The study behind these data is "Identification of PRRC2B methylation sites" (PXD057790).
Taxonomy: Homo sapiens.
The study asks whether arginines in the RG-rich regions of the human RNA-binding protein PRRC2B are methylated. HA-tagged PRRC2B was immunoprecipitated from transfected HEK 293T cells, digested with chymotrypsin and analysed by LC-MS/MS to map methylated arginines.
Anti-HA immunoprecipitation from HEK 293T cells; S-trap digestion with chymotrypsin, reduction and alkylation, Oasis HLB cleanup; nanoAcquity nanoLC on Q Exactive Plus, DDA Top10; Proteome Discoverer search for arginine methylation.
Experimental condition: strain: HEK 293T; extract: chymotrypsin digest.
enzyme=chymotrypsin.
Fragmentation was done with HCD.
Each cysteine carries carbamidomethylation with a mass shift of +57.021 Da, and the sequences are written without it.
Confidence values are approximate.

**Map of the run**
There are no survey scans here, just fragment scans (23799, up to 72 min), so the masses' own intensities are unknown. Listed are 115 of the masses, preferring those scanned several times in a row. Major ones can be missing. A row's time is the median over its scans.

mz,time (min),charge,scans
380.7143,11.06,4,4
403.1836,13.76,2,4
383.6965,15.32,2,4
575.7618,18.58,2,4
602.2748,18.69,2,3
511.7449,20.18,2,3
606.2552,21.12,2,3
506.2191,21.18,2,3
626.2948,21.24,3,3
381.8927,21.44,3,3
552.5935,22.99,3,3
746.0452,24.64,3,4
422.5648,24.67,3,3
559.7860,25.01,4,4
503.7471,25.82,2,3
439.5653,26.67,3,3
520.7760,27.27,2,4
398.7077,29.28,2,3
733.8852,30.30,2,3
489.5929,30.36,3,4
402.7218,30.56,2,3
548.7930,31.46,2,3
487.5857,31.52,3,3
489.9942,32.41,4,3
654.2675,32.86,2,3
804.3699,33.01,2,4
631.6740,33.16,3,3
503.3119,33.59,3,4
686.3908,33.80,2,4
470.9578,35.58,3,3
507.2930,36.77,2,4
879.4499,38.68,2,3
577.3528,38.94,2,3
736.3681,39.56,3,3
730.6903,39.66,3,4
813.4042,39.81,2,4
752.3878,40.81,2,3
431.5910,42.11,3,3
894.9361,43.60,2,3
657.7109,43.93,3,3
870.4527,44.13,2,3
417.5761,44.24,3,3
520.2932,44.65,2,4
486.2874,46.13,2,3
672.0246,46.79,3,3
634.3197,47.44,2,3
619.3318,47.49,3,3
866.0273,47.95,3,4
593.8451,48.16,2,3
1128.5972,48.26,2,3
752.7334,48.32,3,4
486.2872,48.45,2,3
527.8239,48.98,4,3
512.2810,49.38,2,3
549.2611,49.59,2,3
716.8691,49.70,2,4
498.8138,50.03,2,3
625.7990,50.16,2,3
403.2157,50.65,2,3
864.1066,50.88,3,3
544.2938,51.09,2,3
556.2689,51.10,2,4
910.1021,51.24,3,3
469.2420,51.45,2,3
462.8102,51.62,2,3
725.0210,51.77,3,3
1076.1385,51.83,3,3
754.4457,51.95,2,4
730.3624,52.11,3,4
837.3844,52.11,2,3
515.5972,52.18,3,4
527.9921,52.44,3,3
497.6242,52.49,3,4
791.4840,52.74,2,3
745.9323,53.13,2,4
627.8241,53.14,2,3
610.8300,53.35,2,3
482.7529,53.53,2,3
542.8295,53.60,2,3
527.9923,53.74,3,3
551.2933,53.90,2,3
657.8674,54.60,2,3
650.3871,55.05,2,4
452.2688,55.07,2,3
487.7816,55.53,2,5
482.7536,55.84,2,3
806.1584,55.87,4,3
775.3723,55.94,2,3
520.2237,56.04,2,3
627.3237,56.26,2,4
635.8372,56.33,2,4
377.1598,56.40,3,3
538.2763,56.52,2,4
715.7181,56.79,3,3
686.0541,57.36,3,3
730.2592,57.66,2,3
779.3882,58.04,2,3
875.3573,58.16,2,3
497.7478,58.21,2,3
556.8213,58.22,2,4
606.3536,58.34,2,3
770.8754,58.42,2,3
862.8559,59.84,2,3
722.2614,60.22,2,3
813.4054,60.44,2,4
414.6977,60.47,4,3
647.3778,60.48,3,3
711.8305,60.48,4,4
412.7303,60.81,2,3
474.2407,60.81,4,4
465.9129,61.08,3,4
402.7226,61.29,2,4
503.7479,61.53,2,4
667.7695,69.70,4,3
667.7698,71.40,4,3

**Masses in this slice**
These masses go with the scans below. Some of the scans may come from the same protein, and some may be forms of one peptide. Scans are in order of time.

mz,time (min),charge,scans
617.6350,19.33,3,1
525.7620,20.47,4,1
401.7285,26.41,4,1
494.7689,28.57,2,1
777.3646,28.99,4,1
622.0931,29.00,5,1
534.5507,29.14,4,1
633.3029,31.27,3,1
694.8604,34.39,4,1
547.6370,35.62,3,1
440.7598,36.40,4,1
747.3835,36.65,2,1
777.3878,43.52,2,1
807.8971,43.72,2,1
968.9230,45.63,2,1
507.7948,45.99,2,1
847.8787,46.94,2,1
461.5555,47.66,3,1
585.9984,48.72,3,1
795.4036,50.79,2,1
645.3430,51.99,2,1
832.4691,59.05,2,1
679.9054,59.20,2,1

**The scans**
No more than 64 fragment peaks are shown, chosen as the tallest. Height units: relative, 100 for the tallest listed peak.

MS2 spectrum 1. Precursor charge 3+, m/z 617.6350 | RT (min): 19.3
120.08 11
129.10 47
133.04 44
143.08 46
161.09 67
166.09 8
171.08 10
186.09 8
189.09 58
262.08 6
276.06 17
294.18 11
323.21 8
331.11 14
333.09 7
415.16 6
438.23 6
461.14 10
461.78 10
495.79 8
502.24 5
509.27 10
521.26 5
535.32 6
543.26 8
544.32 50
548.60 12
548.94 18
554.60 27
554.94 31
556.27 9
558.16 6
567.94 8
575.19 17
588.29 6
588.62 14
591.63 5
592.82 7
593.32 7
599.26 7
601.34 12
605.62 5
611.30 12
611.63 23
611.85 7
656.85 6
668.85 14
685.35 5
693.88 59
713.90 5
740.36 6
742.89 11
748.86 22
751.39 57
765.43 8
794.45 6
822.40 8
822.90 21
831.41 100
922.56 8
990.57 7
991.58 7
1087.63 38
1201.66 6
Leading candidate: STCDGQNPPKKQAGSKF via the M+1 peak [99%]
From: NF-kappa-B-repressing factor (NKRF, O15226)
Fragment ions: 120.08 -> imm F | 133.04 -> imm C(cam) | 161.09 -> a2 | 166.09 -> y1 | 171.08 -> b2-18 | 186.09 -> int(GQ) | 189.09 -> b2 | 262.08 -> int(TC) | 276.06 -> int(CD) | 294.18 -> y2 | 323.21 -> int(PPK) | 331.11 -> b3-18 | 333.09 -> int(CDG) | 415.16 -> int(DGQN) | 438.23 -> y4 | 461.14 -> int(CDGQ) | 495.79 -> y9^2+ | 509.27 -> y5 | 544.32 -> y10^2+ | 554.60 -> y15^3+ | 554.94 -> y15^3+ iso1 | 588.29 -> y16^3+ | 592.82 -> y11-17^2+ | 593.32 -> y11-17^2+ iso1 | 601.34 -> y11^2+ | 611.30 -> precursor-18^3+ | 611.63 -> precursor-17^3+ | 656.85 -> y12-17^2+ | 693.88 -> y13^2+ | 751.39 -> y14^2+ | 765.43 -> y7 | 822.40 -> y15-18^2+ | 822.90 -> y15-17^2+ | 831.41 -> y15^2+ | 990.57 -> y9 | 991.58 -> y9 iso1 | 1087.63 -> y10 | 1201.66 -> y11

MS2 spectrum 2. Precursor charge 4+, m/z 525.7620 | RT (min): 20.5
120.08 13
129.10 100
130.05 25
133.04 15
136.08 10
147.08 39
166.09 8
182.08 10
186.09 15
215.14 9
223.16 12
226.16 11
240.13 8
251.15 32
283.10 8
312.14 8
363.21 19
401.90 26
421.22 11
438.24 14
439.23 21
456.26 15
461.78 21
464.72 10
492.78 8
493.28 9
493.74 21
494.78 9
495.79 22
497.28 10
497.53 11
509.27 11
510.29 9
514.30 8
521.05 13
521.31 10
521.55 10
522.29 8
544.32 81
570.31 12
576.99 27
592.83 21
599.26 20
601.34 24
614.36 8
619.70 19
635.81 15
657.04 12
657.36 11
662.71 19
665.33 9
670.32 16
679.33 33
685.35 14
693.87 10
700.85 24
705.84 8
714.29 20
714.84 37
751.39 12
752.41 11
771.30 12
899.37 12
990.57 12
Leading candidate: HLSTCDGQNPPKKQAGSKF [99%]
From: NF-kappa-B-repressing factor (NKRF, O15226)
Fragment ions: 120.08 -> imm F | 133.04 -> imm C(cam) | 166.09 -> y1 | 223.16 -> a2 | 251.15 -> b2 | 363.21 -> y10^3+ | 421.22 -> b4-18 | 438.24 -> y4 | 439.23 -> b4 | 495.79 -> y9^2+ | 509.27 -> y5 | 544.32 -> y10^2+ | 592.83 -> y11-17^2+ | 599.26 -> b5 | 601.34 -> y11^2+ | 693.87 -> y13^2+ | 714.29 -> b6 | 751.39 -> y14^2+ | 771.30 -> b7 | 899.37 -> b8 | 990.57 -> y9

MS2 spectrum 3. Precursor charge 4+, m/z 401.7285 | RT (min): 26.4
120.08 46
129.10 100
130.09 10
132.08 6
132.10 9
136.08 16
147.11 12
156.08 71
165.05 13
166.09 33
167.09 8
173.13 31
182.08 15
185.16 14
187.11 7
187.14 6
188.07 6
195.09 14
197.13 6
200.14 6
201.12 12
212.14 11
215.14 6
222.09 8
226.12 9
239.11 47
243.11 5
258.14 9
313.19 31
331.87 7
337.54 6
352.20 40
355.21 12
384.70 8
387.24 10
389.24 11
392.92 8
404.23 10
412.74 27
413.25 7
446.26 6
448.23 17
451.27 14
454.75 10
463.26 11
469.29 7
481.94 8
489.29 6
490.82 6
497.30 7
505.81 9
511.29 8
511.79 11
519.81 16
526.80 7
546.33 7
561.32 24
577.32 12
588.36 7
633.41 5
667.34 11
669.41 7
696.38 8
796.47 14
Leading candidate: THIVTDIKNINAKH [99%]
From: Protein SDA1 homolog (SDAD1, Q9NVU7)
Fragment ions: 156.08 -> y1 | 239.11 -> b2 | 313.19 -> y8^3+ | 352.20 -> b3 | 355.21 -> y3 | 404.23 -> y7-17^2+ | 412.74 -> y7^2+ | 451.27 -> b4 | 511.79 -> b9^2+ | 526.80 -> y9^2+ | 577.32 -> y10^2+ | 667.34 -> b6 | 696.38 -> y6

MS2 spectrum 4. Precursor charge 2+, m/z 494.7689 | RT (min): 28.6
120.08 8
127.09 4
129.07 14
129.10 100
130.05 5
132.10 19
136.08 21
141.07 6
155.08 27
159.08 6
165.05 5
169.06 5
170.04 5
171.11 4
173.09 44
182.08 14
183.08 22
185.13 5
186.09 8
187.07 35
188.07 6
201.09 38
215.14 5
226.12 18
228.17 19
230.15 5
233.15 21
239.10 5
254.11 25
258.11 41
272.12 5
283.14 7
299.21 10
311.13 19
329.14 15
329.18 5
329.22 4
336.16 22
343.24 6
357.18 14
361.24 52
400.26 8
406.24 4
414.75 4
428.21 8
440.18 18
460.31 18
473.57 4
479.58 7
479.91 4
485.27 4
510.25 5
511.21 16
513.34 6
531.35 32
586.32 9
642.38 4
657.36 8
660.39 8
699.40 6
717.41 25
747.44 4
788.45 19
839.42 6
Leading candidate: EAAGEAVKTL [99%]
From: NF-kappa-B-repressing factor (NKRF, O15226)
Fragment ions: 129.07 -> int(AG) | 132.10 -> y1 | 159.08 -> int(GE-28) | 169.06 -> int(GE-18) | 171.11 -> int(AV) | 173.09 -> a2 | 183.08 -> b2-18 | 187.07 -> int(GE) | 201.09 -> b2 | 215.14 -> y2-18 | 228.17 -> int(VK) | 230.15 -> int(KT) | 233.15 -> y2 | 254.11 -> b3-18 | 258.11 -> int(AGE) | 272.12 -> b3 | 299.21 -> int(AVK) | 311.13 -> b4-18 | 329.14 -> b4 | 329.22 -> int(VKT) | 343.24 -> y3-18 | 357.18 -> int(GEAV) | 361.24 -> y3 | 440.18 -> b5-18 | 460.31 -> y4 | 511.21 -> b6-18 | 513.34 -> y5-18 | 531.35 -> y5 | 642.38 -> y6-18 | 660.39 -> y6 | 699.40 -> y7-18 | 717.41 -> y7 | 788.45 -> y8 | 839.42 -> b9-18

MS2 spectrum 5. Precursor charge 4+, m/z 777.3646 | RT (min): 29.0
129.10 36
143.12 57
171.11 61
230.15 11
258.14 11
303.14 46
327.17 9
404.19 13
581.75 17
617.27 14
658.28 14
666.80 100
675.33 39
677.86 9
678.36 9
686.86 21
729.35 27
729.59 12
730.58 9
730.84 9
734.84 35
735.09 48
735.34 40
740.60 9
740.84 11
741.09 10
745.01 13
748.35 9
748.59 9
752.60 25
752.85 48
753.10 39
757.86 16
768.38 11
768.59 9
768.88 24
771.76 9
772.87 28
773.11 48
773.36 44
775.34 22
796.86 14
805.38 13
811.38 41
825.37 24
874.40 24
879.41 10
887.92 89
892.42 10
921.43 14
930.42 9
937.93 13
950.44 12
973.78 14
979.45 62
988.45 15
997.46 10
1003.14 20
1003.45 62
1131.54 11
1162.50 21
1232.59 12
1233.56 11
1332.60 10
Leading candidate: VASSSKDERQEDPYGPQTKEVNEQTHF [99%]
From: NF-kappa-B-repressing factor (NKRF, O15226)
Fragment ions: 143.12 -> a2 | 171.11 -> b2 | 230.15 -> a3 | 258.14 -> b3 | 303.14 -> y2 | 327.17 -> b4-18 | 404.19 -> y3 | 666.80 -> b12^2+ | 675.33 -> b7 | 729.35 -> y12^2+ | 734.84 -> y25^4+ | 735.09 -> y25^4+ iso1 | 735.34 -> y25^4+ iso2 | 745.01 -> b20^3+ | 752.60 -> y26^4+ | 752.85 -> y26^4+ iso1 | 753.10 -> y26^4+ iso2 | 757.86 -> y13^2+ | 772.87 -> precursor-18^4+ | 773.11 -> precursor-17^4+ | 773.36 -> precursor-17^4+ iso1 | 775.34 -> y6 | 796.86 -> b14^2+ | 811.38 -> y20^3+ | 825.37 -> b15^2+ | 874.40 -> y7 | 879.41 -> y15-17^2+ | 887.92 -> y15^2+ | 892.42 -> y22^3+ | 921.43 -> y23^3+ | 937.93 -> b17^2+ | 950.44 -> y24^3+ | 979.45 -> y25^3+ | 988.45 -> b18^2+ | 1003.14 -> y26^3+ | 1003.45 -> y8 | 1131.54 -> y9 | 1232.59 -> y10 | 1332.60 -> b12

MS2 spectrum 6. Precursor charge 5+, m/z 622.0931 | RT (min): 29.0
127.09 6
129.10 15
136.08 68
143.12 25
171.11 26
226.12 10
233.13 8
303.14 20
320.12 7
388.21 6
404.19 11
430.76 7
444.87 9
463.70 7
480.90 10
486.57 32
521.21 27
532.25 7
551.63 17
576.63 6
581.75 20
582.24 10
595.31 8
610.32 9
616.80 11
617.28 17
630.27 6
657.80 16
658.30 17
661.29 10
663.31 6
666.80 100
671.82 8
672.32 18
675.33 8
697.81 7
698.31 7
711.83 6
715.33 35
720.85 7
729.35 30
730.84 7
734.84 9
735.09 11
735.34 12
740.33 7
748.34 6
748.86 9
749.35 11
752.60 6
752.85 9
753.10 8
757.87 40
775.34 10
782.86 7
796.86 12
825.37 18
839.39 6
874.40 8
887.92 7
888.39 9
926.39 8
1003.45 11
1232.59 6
The same neutral mass as scan 5, at another charge and at about the same time. Recurring here: that scan's y3, y6, y7, y8, y10, y12^2+, y13^2+ and y15^2+.
Leading candidate: VASSSKDERQEDPYGPQTKEVNEQTHF [99%]
From: NF-kappa-B-repressing factor (NKRF, O15226)
Fragment ions: 136.08 -> imm Y | 143.12 -> a2 | 171.11 -> b2 | 226.12 -> int(PQ) | 303.14 -> y2 | 404.19 -> y3 | 444.87 -> b12^3+ | 486.57 -> y12^3+ | 532.25 -> y4 | 616.80 -> y10^2+ | 657.80 -> b12-18^2+ | 658.30 -> b12-18^2+ iso1 | 661.29 -> y5 | 666.80 -> b12^2+ | 671.82 -> y11-18^2+ | 672.32 -> y11-17^2+ | 675.33 -> b7 | 715.33 -> b13^2+ | 720.85 -> y12-17^2+ | 729.35 -> y12^2+ | 748.86 -> y13-18^2+ | 749.35 -> y13-17^2+ | 757.87 -> y13^2+ | 775.34 -> y6 | 796.86 -> b14^2+ | 825.37 -> b15^2+ | 839.39 -> y14^2+ | 874.40 -> y7 | 887.92 -> y15^2+ | 1003.45 -> y8 | 1232.59 -> y10

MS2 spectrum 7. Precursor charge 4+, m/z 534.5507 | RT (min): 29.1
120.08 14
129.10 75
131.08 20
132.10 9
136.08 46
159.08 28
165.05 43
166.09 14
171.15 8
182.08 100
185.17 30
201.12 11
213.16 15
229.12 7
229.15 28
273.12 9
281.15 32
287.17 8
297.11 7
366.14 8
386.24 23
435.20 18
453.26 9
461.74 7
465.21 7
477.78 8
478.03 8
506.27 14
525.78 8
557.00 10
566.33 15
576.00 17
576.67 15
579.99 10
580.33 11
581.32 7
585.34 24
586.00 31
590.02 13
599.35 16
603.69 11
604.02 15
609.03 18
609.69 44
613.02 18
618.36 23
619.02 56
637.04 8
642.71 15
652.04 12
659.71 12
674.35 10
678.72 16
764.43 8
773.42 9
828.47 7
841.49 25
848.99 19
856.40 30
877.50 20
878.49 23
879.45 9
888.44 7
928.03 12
Leading candidate: TGSSPRGSGKKKDIKDLVVY [90%]
From: NF-kappa-B-repressing factor (NKRF, O15226)
Fragment ions: 131.08 -> a2 | 136.08 -> imm Y | 159.08 -> b2 | 182.08 -> y1 | 281.15 -> y2 | 586.00 -> b17^3+ | 619.02 -> b18^3+ | 652.04 -> b19^3+ | 659.71 -> y18^3+ | 678.72 -> y19^3+ | 764.43 -> b15^2+ | 878.49 -> b17^2+ | 928.03 -> b18^2+

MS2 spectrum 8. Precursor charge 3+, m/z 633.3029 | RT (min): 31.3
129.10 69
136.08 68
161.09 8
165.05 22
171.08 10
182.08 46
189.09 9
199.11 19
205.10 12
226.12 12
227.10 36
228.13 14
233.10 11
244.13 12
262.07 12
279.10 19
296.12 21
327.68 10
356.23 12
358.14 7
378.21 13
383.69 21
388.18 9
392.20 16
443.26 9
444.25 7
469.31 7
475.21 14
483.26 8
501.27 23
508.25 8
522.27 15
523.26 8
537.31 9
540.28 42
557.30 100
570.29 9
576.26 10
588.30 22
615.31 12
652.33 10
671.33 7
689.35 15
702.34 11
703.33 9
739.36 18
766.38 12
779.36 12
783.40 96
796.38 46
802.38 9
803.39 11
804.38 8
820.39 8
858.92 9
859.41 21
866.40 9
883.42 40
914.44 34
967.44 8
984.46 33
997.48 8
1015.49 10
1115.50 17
Leading candidate: KNLSNPEMTSGSDKINY [99%]
From: NF-kappa-B-repressing factor (NKRF, O15226)
Fragment ions: 136.08 -> imm Y | 161.09 -> int(TS-28) | 171.08 -> int(TS-18) | 182.08 -> y1 | 189.09 -> int(TS) | 199.11 -> int(PE-28) | 205.10 -> int(MT-28) | 226.12 -> b2-17 | 227.10 -> int(PE) | 228.13 -> int(NL) | 233.10 -> int(MT) | 244.13 -> int(DK) | 279.10 -> y2-17 | 296.12 -> y2 | 327.68 -> b6^2+ | 356.23 -> b3 | 358.14 -> int(PEM) | 383.69 -> b7-17^2+ | 388.18 -> int(GSDK) | 392.20 -> b7^2+ | 443.26 -> b4 | 444.25 -> int(SDKI) | 508.25 -> b9^2+ | 537.31 -> y4 | 540.28 -> b5-17 | 557.30 -> b5 | 652.33 -> y5 | 739.36 -> y6 | 766.38 -> b7-17 | 779.36 -> y7-17 | 783.40 -> b7 | 796.38 -> y7 | 858.92 -> b16^2+ | 866.40 -> y8-17 | 883.42 -> y8 | 914.44 -> b8 | 967.44 -> y9-17 | 984.46 -> y9 | 997.48 -> b9-18 | 1015.49 -> b9 | 1115.50 -> y10

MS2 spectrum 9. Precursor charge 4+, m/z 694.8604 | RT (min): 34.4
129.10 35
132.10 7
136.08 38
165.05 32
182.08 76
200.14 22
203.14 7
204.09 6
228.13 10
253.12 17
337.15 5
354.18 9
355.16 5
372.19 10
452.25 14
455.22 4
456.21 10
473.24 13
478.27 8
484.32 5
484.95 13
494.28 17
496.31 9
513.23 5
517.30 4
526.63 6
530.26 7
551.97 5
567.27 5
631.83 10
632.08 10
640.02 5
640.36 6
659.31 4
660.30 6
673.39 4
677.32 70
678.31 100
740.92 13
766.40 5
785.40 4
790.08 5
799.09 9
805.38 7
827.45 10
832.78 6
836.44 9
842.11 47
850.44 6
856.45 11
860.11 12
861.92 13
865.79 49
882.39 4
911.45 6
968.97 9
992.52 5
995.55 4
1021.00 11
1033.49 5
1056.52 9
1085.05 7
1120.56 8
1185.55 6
Leading candidate: NLKKGAVEDVISRNEIQGRSAEEAY [99%]
From: NF-kappa-B-repressing factor (NKRF, O15226)
Fragment ions: 136.08 -> imm Y | 182.08 -> y1 | 200.14 -> a2 | 228.13 -> b2 | 253.12 -> y2 | 478.27 -> b9^2+ | 484.32 -> b4 | 551.97 -> b15^3+ | 799.09 -> b22^3+ | 805.38 -> y14^2+ | 827.45 -> b15^2+ | 842.11 -> b23^3+ | 850.44 -> y23^3+ | 861.92 -> y15^2+ | 865.79 -> b24^3+ | 882.39 -> y8 | 911.45 -> y16^2+ | 968.97 -> y17^2+ | 1033.49 -> y18^2+

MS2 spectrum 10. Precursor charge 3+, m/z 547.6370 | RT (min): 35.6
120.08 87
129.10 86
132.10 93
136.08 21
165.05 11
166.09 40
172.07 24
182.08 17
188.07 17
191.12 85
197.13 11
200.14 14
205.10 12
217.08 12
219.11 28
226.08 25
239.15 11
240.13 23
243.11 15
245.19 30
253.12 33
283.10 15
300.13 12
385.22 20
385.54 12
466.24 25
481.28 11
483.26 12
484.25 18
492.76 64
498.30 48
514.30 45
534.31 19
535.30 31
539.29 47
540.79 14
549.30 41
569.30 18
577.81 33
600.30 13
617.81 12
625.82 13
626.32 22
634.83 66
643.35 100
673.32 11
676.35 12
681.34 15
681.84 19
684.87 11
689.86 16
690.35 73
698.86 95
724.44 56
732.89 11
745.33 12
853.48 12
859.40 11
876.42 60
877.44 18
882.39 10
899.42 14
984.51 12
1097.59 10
Leading candidate: KQQIKEDNIGNQLL [99%]
From: NF-kappa-B-repressing factor (NKRF, O15226)
Fragment ions: 120.08 -> b2-18^2+ | 132.10 -> y1 | 172.07 -> int(GN) | 239.15 -> b2-18 | 240.13 -> b2-17 | 243.11 -> int(NQ) | 245.19 -> y2 | 300.13 -> int(GNQ) | 385.22 -> b3 | 481.28 -> b4-17 | 484.25 -> b8-17^2+ | 492.76 -> b8^2+ | 498.30 -> b4 | 540.79 -> b9-17^2+ | 549.30 -> b9^2+ | 569.30 -> b10-17^2+ | 577.81 -> b10^2+ | 625.82 -> b11-18^2+ | 626.32 -> b11-17^2+ | 634.83 -> b11^2+ | 689.86 -> b12-18^2+ | 690.35 -> b12-17^2+ | 698.86 -> b12^2+ | 984.51 -> b8 | 1097.59 -> b9

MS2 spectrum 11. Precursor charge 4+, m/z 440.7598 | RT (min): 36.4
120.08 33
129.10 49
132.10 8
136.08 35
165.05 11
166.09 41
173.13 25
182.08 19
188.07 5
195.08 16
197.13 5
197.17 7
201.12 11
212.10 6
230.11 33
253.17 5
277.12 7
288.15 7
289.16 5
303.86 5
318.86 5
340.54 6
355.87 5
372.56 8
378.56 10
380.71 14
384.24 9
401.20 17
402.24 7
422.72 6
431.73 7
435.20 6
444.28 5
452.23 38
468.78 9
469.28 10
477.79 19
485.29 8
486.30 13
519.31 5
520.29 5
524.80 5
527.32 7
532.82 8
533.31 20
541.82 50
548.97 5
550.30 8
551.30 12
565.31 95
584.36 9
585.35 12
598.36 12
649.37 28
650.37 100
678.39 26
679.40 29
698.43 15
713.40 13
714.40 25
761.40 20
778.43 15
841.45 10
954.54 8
Leading candidate: KIAKRDIEQIIRNY [90%]
From: NF-kappa-B-repressing factor (NKRF, O15226)
Fragment ions: 136.08 -> imm Y | 182.08 -> y1 | 318.86 -> b8^3+ | 384.24 -> int(IRN) | 435.20 -> y3-17 | 452.23 -> y3 | 468.78 -> b8-18^2+ | 469.28 -> b8-17^2+ | 477.79 -> b8^2+ | 532.82 -> b9-18^2+ | 533.31 -> b9-17^2+ | 541.82 -> b9^2+ | 565.31 -> y4 | 598.36 -> b10^2+ | 678.39 -> y5

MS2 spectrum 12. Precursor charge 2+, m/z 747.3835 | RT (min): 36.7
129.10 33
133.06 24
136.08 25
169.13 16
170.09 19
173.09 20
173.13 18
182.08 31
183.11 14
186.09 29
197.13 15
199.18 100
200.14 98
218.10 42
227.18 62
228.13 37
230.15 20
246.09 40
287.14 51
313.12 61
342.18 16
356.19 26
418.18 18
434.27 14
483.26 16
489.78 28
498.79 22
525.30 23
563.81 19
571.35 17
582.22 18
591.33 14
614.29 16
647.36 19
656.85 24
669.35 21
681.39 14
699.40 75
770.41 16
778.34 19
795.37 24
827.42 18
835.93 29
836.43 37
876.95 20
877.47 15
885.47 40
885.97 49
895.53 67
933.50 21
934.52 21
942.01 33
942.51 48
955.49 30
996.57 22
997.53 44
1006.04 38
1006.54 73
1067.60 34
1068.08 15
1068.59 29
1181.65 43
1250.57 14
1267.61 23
Leading candidate: ILTKDQPVTANMY [99%]
From: NF-kappa-B-repressing factor (NKRF, O15226)
Fragment ions: 136.08 -> imm Y | 182.08 -> y1 | 199.18 -> a2 | 227.18 -> b2 | 287.14 -> int(TAN) | 313.12 -> y2 | 418.18 -> int(TANM) | 483.26 -> int(PVTAN) | 489.78 -> b9-18^2+ | 498.79 -> b9^2+ | 525.30 -> b10-18^2+ | 582.22 -> y5-17 | 591.33 -> b11^2+ | 614.29 -> int(PVTANM) | 656.85 -> b12^2+ | 681.39 -> b6-18 | 699.40 -> b6 | 778.34 -> y7-17 | 795.37 -> y7 | 895.53 -> b8 | 996.57 -> b9 | 1067.60 -> b10 | 1181.65 -> b11 | 1250.57 -> y11-17 | 1267.61 -> y11

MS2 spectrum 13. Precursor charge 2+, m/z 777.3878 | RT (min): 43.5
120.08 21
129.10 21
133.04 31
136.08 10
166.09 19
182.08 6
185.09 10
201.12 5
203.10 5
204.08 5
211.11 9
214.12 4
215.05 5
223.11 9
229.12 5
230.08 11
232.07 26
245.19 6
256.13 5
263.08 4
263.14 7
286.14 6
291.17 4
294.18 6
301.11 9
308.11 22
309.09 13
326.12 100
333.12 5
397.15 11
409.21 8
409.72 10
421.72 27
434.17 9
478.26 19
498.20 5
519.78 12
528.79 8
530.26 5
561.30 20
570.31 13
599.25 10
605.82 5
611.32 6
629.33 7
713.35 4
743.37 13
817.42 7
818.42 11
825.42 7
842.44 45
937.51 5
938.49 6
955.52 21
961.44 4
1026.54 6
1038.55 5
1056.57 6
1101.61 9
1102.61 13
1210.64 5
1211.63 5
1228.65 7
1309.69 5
Leading candidate: NDAKTVNVITTACF [99%]
From: Protein SDA1 homolog (SDAD1, Q9NVU7)
Fragment ions: 120.08 -> imm F | 133.04 -> imm C(cam) | 166.09 -> y1 | 185.09 -> int(TT-18) | 201.12 -> int(TV) | 203.10 -> int(TT) | 204.08 -> int(AC-28) | 214.12 -> int(VN) | 230.08 -> b2 | 232.07 -> int(AC) | 301.11 -> b3 | 308.11 -> y2-18 | 326.12 -> y2 | 333.12 -> int(TAC) | 397.15 -> y3 | 421.72 -> b8^2+ | 434.17 -> int(TTAC) | 478.26 -> b9^2+ | 498.20 -> y4 | 519.78 -> b10-18^2+ | 528.79 -> b10^2+ | 530.26 -> b5 | 570.31 -> b11-18^2+ | 599.25 -> y5 | 605.82 -> b12-18^2+ | 611.32 -> b6-18 | 629.33 -> b6 | 743.37 -> b7 | 825.42 -> b8-17 | 842.44 -> b8 | 937.51 -> b9-18 | 938.49 -> b9-17 | 955.52 -> b9 | 1038.55 -> b10-18 | 1056.57 -> b10 | 1210.64 -> b12-18 | 1211.63 -> b12-17 | 1228.65 -> b12

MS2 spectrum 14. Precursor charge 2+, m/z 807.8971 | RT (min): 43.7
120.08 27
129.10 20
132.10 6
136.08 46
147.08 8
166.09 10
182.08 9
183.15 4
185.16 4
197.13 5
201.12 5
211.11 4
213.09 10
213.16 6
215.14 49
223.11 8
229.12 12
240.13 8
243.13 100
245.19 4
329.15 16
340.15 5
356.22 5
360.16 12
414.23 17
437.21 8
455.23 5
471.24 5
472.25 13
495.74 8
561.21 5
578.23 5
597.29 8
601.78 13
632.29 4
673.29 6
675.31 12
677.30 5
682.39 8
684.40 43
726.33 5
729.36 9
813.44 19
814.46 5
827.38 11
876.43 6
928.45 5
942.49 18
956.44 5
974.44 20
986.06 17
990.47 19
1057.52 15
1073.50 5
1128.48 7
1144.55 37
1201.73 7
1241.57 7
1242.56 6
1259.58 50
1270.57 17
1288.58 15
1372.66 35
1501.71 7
Leading candidate: IEIDSDEEPRGELL [99%]
From: Protein SDA1 homolog (SDAD1, Q9NVU7)
Fragment ions: 132.10 -> y1 | 201.12 -> int(ID-28) | 215.14 -> a2 | 229.12 -> int(ID) | 243.13 -> b2 | 245.19 -> y2 | 356.22 -> b3 | 471.24 -> b4 | 684.40 -> y6 | 813.44 -> y7 | 942.49 -> y8 | 1057.52 -> y9 | 1144.55 -> y10 | 1241.57 -> b11 | 1242.56 -> y11-17 | 1259.58 -> y11 | 1372.66 -> y12 | 1501.71 -> y13

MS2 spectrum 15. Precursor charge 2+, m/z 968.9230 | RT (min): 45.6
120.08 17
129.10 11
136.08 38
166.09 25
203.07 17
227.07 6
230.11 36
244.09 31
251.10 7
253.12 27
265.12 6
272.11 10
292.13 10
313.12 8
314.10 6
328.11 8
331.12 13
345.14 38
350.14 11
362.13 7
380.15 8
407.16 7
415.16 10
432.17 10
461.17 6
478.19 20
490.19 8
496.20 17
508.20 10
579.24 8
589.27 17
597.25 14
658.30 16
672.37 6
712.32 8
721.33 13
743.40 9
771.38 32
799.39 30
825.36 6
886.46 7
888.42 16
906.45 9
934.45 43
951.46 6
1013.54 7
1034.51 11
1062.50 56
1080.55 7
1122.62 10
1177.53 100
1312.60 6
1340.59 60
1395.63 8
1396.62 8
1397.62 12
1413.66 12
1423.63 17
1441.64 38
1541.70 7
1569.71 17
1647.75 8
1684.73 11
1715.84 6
Leading candidate: ASMPRDIYQDYTQDSF [99%]
From: NF-kappa-B-repressing factor (NKRF, O15226)
Fragment ions: 120.08 -> imm F | 136.08 -> imm Y | 166.09 -> y1 | 203.07 -> int(DS) | 230.11 -> int(TQ) | 244.09 -> int(QD) | 253.12 -> y2 | 265.12 -> int(YT) | 272.11 -> b3-18 | 292.13 -> int(YQ) | 313.12 -> int(QDS-18) | 331.12 -> int(QDS) | 345.14 -> int(TQD) | 350.14 -> y3-18 | 362.13 -> int(DYT-18) | 380.15 -> int(DYT) | 407.16 -> int(YQD) | 432.17 -> int(TQDS) | 478.19 -> y4-18 | 496.20 -> y4 | 508.20 -> int(QDYT) | 579.24 -> y5-18 | 589.27 -> b10^2+ | 597.25 -> y5 | 658.30 -> b6 | 712.32 -> b12-18^2+ | 721.33 -> b12^2+ | 771.38 -> b7 | 906.45 -> a8 | 934.45 -> b8 | 1034.51 -> a9 | 1062.50 -> b9 | 1177.53 -> b10 | 1312.60 -> a11 | 1340.59 -> b11 | 1413.66 -> a12 | 1423.63 -> b12-18 | 1441.64 -> b12 | 1541.70 -> a13 | 1569.71 -> b13 | 1684.73 -> b14

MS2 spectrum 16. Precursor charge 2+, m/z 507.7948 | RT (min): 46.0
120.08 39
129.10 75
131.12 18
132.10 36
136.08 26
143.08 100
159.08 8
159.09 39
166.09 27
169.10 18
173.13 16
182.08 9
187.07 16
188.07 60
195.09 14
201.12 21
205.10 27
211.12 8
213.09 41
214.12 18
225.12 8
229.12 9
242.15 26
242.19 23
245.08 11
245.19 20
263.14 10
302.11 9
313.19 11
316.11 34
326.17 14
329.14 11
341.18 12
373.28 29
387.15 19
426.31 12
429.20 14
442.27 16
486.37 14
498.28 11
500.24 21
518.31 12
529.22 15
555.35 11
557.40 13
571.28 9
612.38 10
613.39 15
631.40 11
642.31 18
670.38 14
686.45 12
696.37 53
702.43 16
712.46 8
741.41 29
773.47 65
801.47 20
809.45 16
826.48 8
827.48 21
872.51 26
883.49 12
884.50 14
Leading candidate: AAADEALKIL [99%]
From: NF-kappa-B-repressing factor (NKRF, O15226)
Fragment ions: 132.10 -> y1 | 143.08 -> b2 | 214.12 -> b3 | 245.19 -> y2 | 316.11 -> int(ADE) | 329.14 -> b4 | 373.28 -> y3 | 387.15 -> int(AADE) | 429.20 -> int(DEAL) | 442.27 -> int(EALK) | 486.37 -> y4 | 529.22 -> b6 | 557.40 -> y5 | 642.31 -> b7 | 686.45 -> y6 | 801.47 -> y7 | 872.51 -> y8 | 883.49 -> b9

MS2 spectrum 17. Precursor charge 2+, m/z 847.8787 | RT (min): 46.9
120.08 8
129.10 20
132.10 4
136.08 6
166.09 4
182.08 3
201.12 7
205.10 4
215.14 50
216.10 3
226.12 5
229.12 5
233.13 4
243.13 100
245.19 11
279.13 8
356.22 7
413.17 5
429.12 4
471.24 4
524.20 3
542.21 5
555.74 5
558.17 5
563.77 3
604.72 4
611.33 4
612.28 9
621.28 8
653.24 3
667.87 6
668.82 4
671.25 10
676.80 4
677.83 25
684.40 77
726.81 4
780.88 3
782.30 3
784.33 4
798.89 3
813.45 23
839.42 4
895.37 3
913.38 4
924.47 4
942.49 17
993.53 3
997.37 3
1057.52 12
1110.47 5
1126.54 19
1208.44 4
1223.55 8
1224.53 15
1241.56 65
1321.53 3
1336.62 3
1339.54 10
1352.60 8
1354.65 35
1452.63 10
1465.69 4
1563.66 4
Against scan 14, this peptide measures about 79.96 Da heavier. The peaks in common include scan 14's b3, b4, y1, y2, y6, y7, y8 and y9. Moved by the same mass: scan 14's b11 to 1321.53, y11 to 1339.54, y12 to 1452.63.
Leading candidate: IEIDS(ph)DEEPRGELL [99%]
From: Protein SDA1 homolog (SDAD1, Q9NVU7)
Fragment ions: 132.10 -> y1 | 201.12 -> int(ID-28) | 215.14 -> a2 | 229.12 -> int(ID) | 243.13 -> b2 | 245.19 -> y2 | 356.22 -> b3 | 471.24 -> b4 | 563.77 -> y10-98^2+ | 612.28 -> b11-98^2+ | 621.28 -> y11-98^2+ | 676.80 -> b12-98^2+ | 677.83 -> y12-98^2+ | 684.40 -> y6 | 726.81 -> y12^2+ | 784.33 -> b7-98 | 798.89 -> precursor-98^2+ | 813.45 -> y7 | 913.38 -> b8-98 | 942.49 -> y8 | 1057.52 -> y9 | 1126.54 -> y10-98 | 1223.55 -> b11-98 | 1241.56 -> y11-98 | 1321.53 -> b11 | 1339.54 -> y11 | 1352.60 -> b12-98 | 1354.65 -> y12-98 | 1452.63 -> y12 | 1465.69 -> b13-98 | 1563.66 -> b13

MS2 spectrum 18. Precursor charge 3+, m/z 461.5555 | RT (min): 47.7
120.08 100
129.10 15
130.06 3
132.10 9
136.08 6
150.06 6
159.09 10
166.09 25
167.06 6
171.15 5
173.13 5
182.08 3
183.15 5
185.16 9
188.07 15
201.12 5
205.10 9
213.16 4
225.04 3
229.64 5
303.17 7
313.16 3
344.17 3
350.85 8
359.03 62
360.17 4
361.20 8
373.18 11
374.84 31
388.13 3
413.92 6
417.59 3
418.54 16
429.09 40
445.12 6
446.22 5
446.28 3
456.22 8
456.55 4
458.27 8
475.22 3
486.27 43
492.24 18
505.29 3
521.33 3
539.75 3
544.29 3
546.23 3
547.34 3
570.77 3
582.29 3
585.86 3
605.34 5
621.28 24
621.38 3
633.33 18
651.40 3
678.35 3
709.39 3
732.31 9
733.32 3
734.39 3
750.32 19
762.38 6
Leading candidate: SRELFEEMRW [99%]
From: Galactosylgalactosylxylosylprotein 3-beta-glucuronosyltransferase 3 (B3GAT3, O94766)
Fragment ions: 120.08 -> imm F | 159.09 -> imm W | 205.10 -> y1 | 344.17 -> y2-17 | 361.20 -> y2 | 373.18 -> b3 | 458.27 -> a4 | 486.27 -> b4 | 492.24 -> y3 | 546.23 -> int(EEMR) | 605.34 -> a5 | 621.28 -> y4 | 633.33 -> b5 | 732.31 -> y5-18 | 734.39 -> a6 | 750.32 -> y5 | 762.38 -> b6

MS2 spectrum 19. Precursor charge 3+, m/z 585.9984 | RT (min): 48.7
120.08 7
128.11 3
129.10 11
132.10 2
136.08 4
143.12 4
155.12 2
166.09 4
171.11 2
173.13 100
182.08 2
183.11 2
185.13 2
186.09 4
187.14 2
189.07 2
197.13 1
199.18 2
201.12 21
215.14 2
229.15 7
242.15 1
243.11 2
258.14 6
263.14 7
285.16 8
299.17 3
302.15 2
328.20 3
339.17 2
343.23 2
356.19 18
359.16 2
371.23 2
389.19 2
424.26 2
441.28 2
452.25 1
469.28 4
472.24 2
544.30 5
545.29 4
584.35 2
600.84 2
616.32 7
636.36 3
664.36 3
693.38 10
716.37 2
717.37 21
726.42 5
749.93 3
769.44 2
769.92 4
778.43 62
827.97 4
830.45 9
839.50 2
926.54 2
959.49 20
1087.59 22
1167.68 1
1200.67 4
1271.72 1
Leading candidate: TVGINAIKEITARCPL [99%]
From: Protein SDA1 homolog (SDAD1, Q9NVU7)
Fragment ions: 132.10 -> y1 | 143.12 -> int(GI-28) | 171.11 -> int(GI) | 173.13 -> a2 | 183.11 -> b2-18 | 185.13 -> int(AI) | 186.09 -> int(NA) | 187.14 -> int(IT-28) | 197.13 -> int(IT-18) | 201.12 -> b2 | 215.14 -> int(IT) | 229.15 -> y2 | 258.14 -> b3 | 285.16 -> int(GIN) | 299.17 -> int(INA) | 343.23 -> a4 | 356.19 -> int(GINA) | 371.23 -> b4 | 389.19 -> y3 | 544.30 -> y9^2+ | 545.29 -> y4 | 600.84 -> y10^2+ | 616.32 -> y5 | 636.36 -> y11^2+ | 693.38 -> y12^2+ | 717.37 -> y6 | 749.93 -> y13^2+ | 769.44 -> y14-18^2+ | 769.92 -> y14-17^2+ | 778.43 -> y14^2+ | 827.97 -> y15^2+ | 830.45 -> y7 | 926.54 -> b9 | 959.49 -> y8 | 1087.59 -> y9 | 1200.67 -> y10

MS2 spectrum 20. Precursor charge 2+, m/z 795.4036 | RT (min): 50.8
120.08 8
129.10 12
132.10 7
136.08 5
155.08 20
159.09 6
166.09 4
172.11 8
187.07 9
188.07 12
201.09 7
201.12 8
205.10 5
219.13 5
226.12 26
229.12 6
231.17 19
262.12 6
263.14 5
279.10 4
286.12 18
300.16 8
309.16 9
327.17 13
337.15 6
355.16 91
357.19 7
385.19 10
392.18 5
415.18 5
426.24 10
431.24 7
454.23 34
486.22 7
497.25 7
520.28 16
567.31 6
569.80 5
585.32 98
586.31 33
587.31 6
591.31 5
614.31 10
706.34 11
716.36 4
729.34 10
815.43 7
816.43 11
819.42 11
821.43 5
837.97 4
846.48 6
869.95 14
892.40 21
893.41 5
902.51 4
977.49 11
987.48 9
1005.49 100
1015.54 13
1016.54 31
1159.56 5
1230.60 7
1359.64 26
Leading candidate: GELDAKDYIPGAEVL [99%]
From: Protein SDA1 homolog (SDAD1, Q9NVU7)
Fragment ions: 132.10 -> y1 | 136.08 -> imm Y | 187.07 -> b2 | 226.12 -> int(PGA) | 231.17 -> y2 | 300.16 -> b3 | 355.16 -> int(PGAE) | 392.18 -> int(DYI) | 415.18 -> b4 | 454.23 -> int(PGAEV) | 486.22 -> b5 | 520.28 -> int(KDYI) | 567.31 -> y6-18 | 585.32 -> y6 | 614.31 -> b6 | 729.34 -> b7 | 892.40 -> b8 | 977.49 -> a9 | 987.48 -> b9-18 | 1005.49 -> b9 | 1159.56 -> b11 | 1230.60 -> b12 | 1359.64 -> b13

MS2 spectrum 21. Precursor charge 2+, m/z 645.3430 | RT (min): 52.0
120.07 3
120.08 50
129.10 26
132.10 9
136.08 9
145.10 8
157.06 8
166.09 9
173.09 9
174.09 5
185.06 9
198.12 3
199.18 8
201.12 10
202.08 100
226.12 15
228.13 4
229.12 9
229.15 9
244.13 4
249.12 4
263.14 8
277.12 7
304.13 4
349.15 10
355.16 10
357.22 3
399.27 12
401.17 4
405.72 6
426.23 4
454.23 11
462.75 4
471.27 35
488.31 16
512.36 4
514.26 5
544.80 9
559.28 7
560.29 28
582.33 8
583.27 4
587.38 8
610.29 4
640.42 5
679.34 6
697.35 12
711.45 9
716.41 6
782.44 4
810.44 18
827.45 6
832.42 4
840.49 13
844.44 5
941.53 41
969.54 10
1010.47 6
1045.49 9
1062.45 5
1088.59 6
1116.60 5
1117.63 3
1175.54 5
Leading candidate: SNFPQEVKDLL [99%]
From: Protein SDA1 homolog (SDAD1, Q9NVU7)
Fragment ions: 120.08 -> imm F | 132.10 -> y1 | 174.09 -> a2 | 185.06 -> b2-17 | 198.12 -> int(PQ-28) | 201.12 -> int(EV-28) | 202.08 -> b2 | 226.12 -> int(PQ) | 229.12 -> int(EV) | 244.13 -> int(KD) | 349.15 -> b3 | 355.16 -> int(PQE) | 357.22 -> int(EVK) | 454.23 -> int(PQEV) | 462.75 -> y8-17^2+ | 471.27 -> y8^2+ | 488.31 -> y4 | 544.80 -> y9^2+ | 582.33 -> int(PQEVK) | 587.38 -> y5 | 697.35 -> int(PQEVKD) | 716.41 -> y6 | 827.45 -> y7-17 | 941.53 -> y8 | 1045.49 -> b9 | 1088.59 -> y9

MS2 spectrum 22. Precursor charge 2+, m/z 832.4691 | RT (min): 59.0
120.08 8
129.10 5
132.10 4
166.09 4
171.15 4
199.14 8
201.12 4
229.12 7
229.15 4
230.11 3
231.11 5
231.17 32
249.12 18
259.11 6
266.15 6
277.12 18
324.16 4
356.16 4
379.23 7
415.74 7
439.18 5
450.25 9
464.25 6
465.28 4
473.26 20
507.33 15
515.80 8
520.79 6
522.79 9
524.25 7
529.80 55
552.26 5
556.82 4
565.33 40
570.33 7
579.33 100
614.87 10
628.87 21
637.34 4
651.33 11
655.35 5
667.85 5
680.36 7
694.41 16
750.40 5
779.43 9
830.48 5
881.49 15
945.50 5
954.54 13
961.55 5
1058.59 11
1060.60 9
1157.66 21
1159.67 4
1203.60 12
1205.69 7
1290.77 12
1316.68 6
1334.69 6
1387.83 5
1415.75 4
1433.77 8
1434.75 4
Leading candidate: EFPPALKPPEDLVVL [99%]
From: NF-kappa-B-repressing factor (NKRF, O15226)
Fragment ions: 120.08 -> imm F | 132.10 -> y1 | 231.17 -> y2 | 249.12 -> a2 | 259.11 -> b2-18 | 266.15 -> int(PPA) | 277.12 -> b2 | 324.16 -> int(PPE) | 356.16 -> b3-18 | 379.23 -> int(PPAL) | 439.18 -> int(PPED) | 507.33 -> int(PPALK) | 524.25 -> b5-18 | 552.26 -> int(PPEDL) | 637.34 -> b6-18 | 651.33 -> int(PPEDLV) | 655.35 -> b6 | 667.85 -> b12^2+ | 694.41 -> y13^2+ | 881.49 -> y8 | 1203.60 -> b11-18 | 1290.77 -> y12 | 1316.68 -> b12-18 | 1334.69 -> b12 | 1387.83 -> y13 | 1415.75 -> b13-18 | 1433.77 -> b13

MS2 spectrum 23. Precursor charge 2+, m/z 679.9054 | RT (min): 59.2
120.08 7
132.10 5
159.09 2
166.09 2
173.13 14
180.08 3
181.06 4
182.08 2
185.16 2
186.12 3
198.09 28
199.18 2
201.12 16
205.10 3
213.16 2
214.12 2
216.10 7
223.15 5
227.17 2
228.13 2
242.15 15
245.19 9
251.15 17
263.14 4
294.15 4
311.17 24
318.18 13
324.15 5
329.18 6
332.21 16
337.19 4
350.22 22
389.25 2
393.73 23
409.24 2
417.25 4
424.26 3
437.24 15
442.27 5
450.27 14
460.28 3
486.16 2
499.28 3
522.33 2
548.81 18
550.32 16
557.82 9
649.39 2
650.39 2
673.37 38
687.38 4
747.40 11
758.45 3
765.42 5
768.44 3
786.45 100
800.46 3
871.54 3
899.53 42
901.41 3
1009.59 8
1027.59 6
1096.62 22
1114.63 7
Leading candidate: HLVPPEIIQSLL [99%]
From: Protein SDA1 homolog (SDAD1, Q9NVU7)
Fragment ions: 132.10 -> y1 | 173.13 -> int(SL-28) | 185.16 -> int(LV-28) | 198.09 -> int(QS-18) | 201.12 -> int(SL) | 213.16 -> int(LV) | 216.10 -> int(QS) | 223.15 -> a2 | 227.17 -> y2-18 | 242.15 -> int(IQ) | 245.19 -> y2 | 251.15 -> b2 | 311.17 -> int(IQS-18) | 324.15 -> int(PPE) | 329.18 -> int(IQS) | 332.21 -> b3-18 | 337.19 -> b6^2+ | 350.22 -> b3 | 393.73 -> b7^2+ | 437.24 -> int(PPEI) | 442.27 -> y4-18 | 450.27 -> b8^2+ | 460.28 -> y4 | 548.81 -> b10-18^2+ | 550.32 -> int(PPEII) | 557.82 -> b10^2+ | 673.37 -> b6 | 758.45 -> a7 | 768.44 -> b7-18 | 786.45 -> b7 | 871.54 -> a8 | 899.53 -> b8 | 1009.59 -> y9 | 1027.59 -> b9 | 1096.62 -> b10-18 | 1114.63 -> b10

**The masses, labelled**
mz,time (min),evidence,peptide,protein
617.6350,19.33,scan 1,STCDGQNPPKKQAGSKF via the M+1 peak,NKRF
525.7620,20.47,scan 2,HLSTCDGQNPPKKQAGSKF,NKRF
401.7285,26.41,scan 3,THIVTDIKNINAKH,SDAD1
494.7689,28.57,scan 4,EAAGEAVKTL,NKRF
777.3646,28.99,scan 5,VASSSKDERQEDPYGPQTKEVNEQTHF,NKRF
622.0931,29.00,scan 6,VASSSKDERQEDPYGPQTKEVNEQTHF,NKRF
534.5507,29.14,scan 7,TGSSPRGSGKKKDIKDLVVY,NKRF
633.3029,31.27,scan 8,KNLSNPEMTSGSDKINY,NKRF
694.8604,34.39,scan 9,NLKKGAVEDVISRNEIQGRSAEEAY,NKRF
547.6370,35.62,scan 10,KQQIKEDNIGNQLL,NKRF
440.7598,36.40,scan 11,KIAKRDIEQIIRNY,NKRF
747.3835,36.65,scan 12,ILTKDQPVTANMY,NKRF
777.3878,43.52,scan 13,NDAKTVNVITTACF,SDAD1
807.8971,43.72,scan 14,IEIDSDEEPRGELL,SDAD1
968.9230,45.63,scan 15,ASMPRDIYQDYTQDSF,NKRF
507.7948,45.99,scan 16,AAADEALKIL,NKRF
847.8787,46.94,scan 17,IEIDS(ph)DEEPRGELL,SDAD1
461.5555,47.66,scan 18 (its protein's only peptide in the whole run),SRELFEEMRW,B3GAT3 (rests on one peptide)
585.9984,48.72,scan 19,TVGINAIKEITARCPL,SDAD1
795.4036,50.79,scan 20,GELDAKDYIPGAEVL,SDAD1
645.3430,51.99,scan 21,SNFPQEVKDLL,SDAD1
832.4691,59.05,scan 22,EFPPALKPPEDLVVL,NKRF
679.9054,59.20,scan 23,HLVPPEIIQSLL,SDAD1

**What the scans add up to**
- Scans 1, 2, 4, 5, 6, 7, 8, 9, 10, 11, 12, 15, 16 and 22: 13 peptides of NF-kappa-B-repressing factor (NKRF, O15226). These scans cover residues 33-51, 63-105, 121-133, 183-199, 306-320, 400-409, 426-445, 502-511, 521-559 and 600-613 of its 690 residues.
- Scans 3, 13, 14, 17, 19, 20, 21 and 23: 7 peptides of Protein SDA1 homolog (SDAD1, Q9NVU7). These scans cover residues 75-85, 139-152, 194-207, 363-374, 392-407, 468-482 and 581-594 of its 687 residues.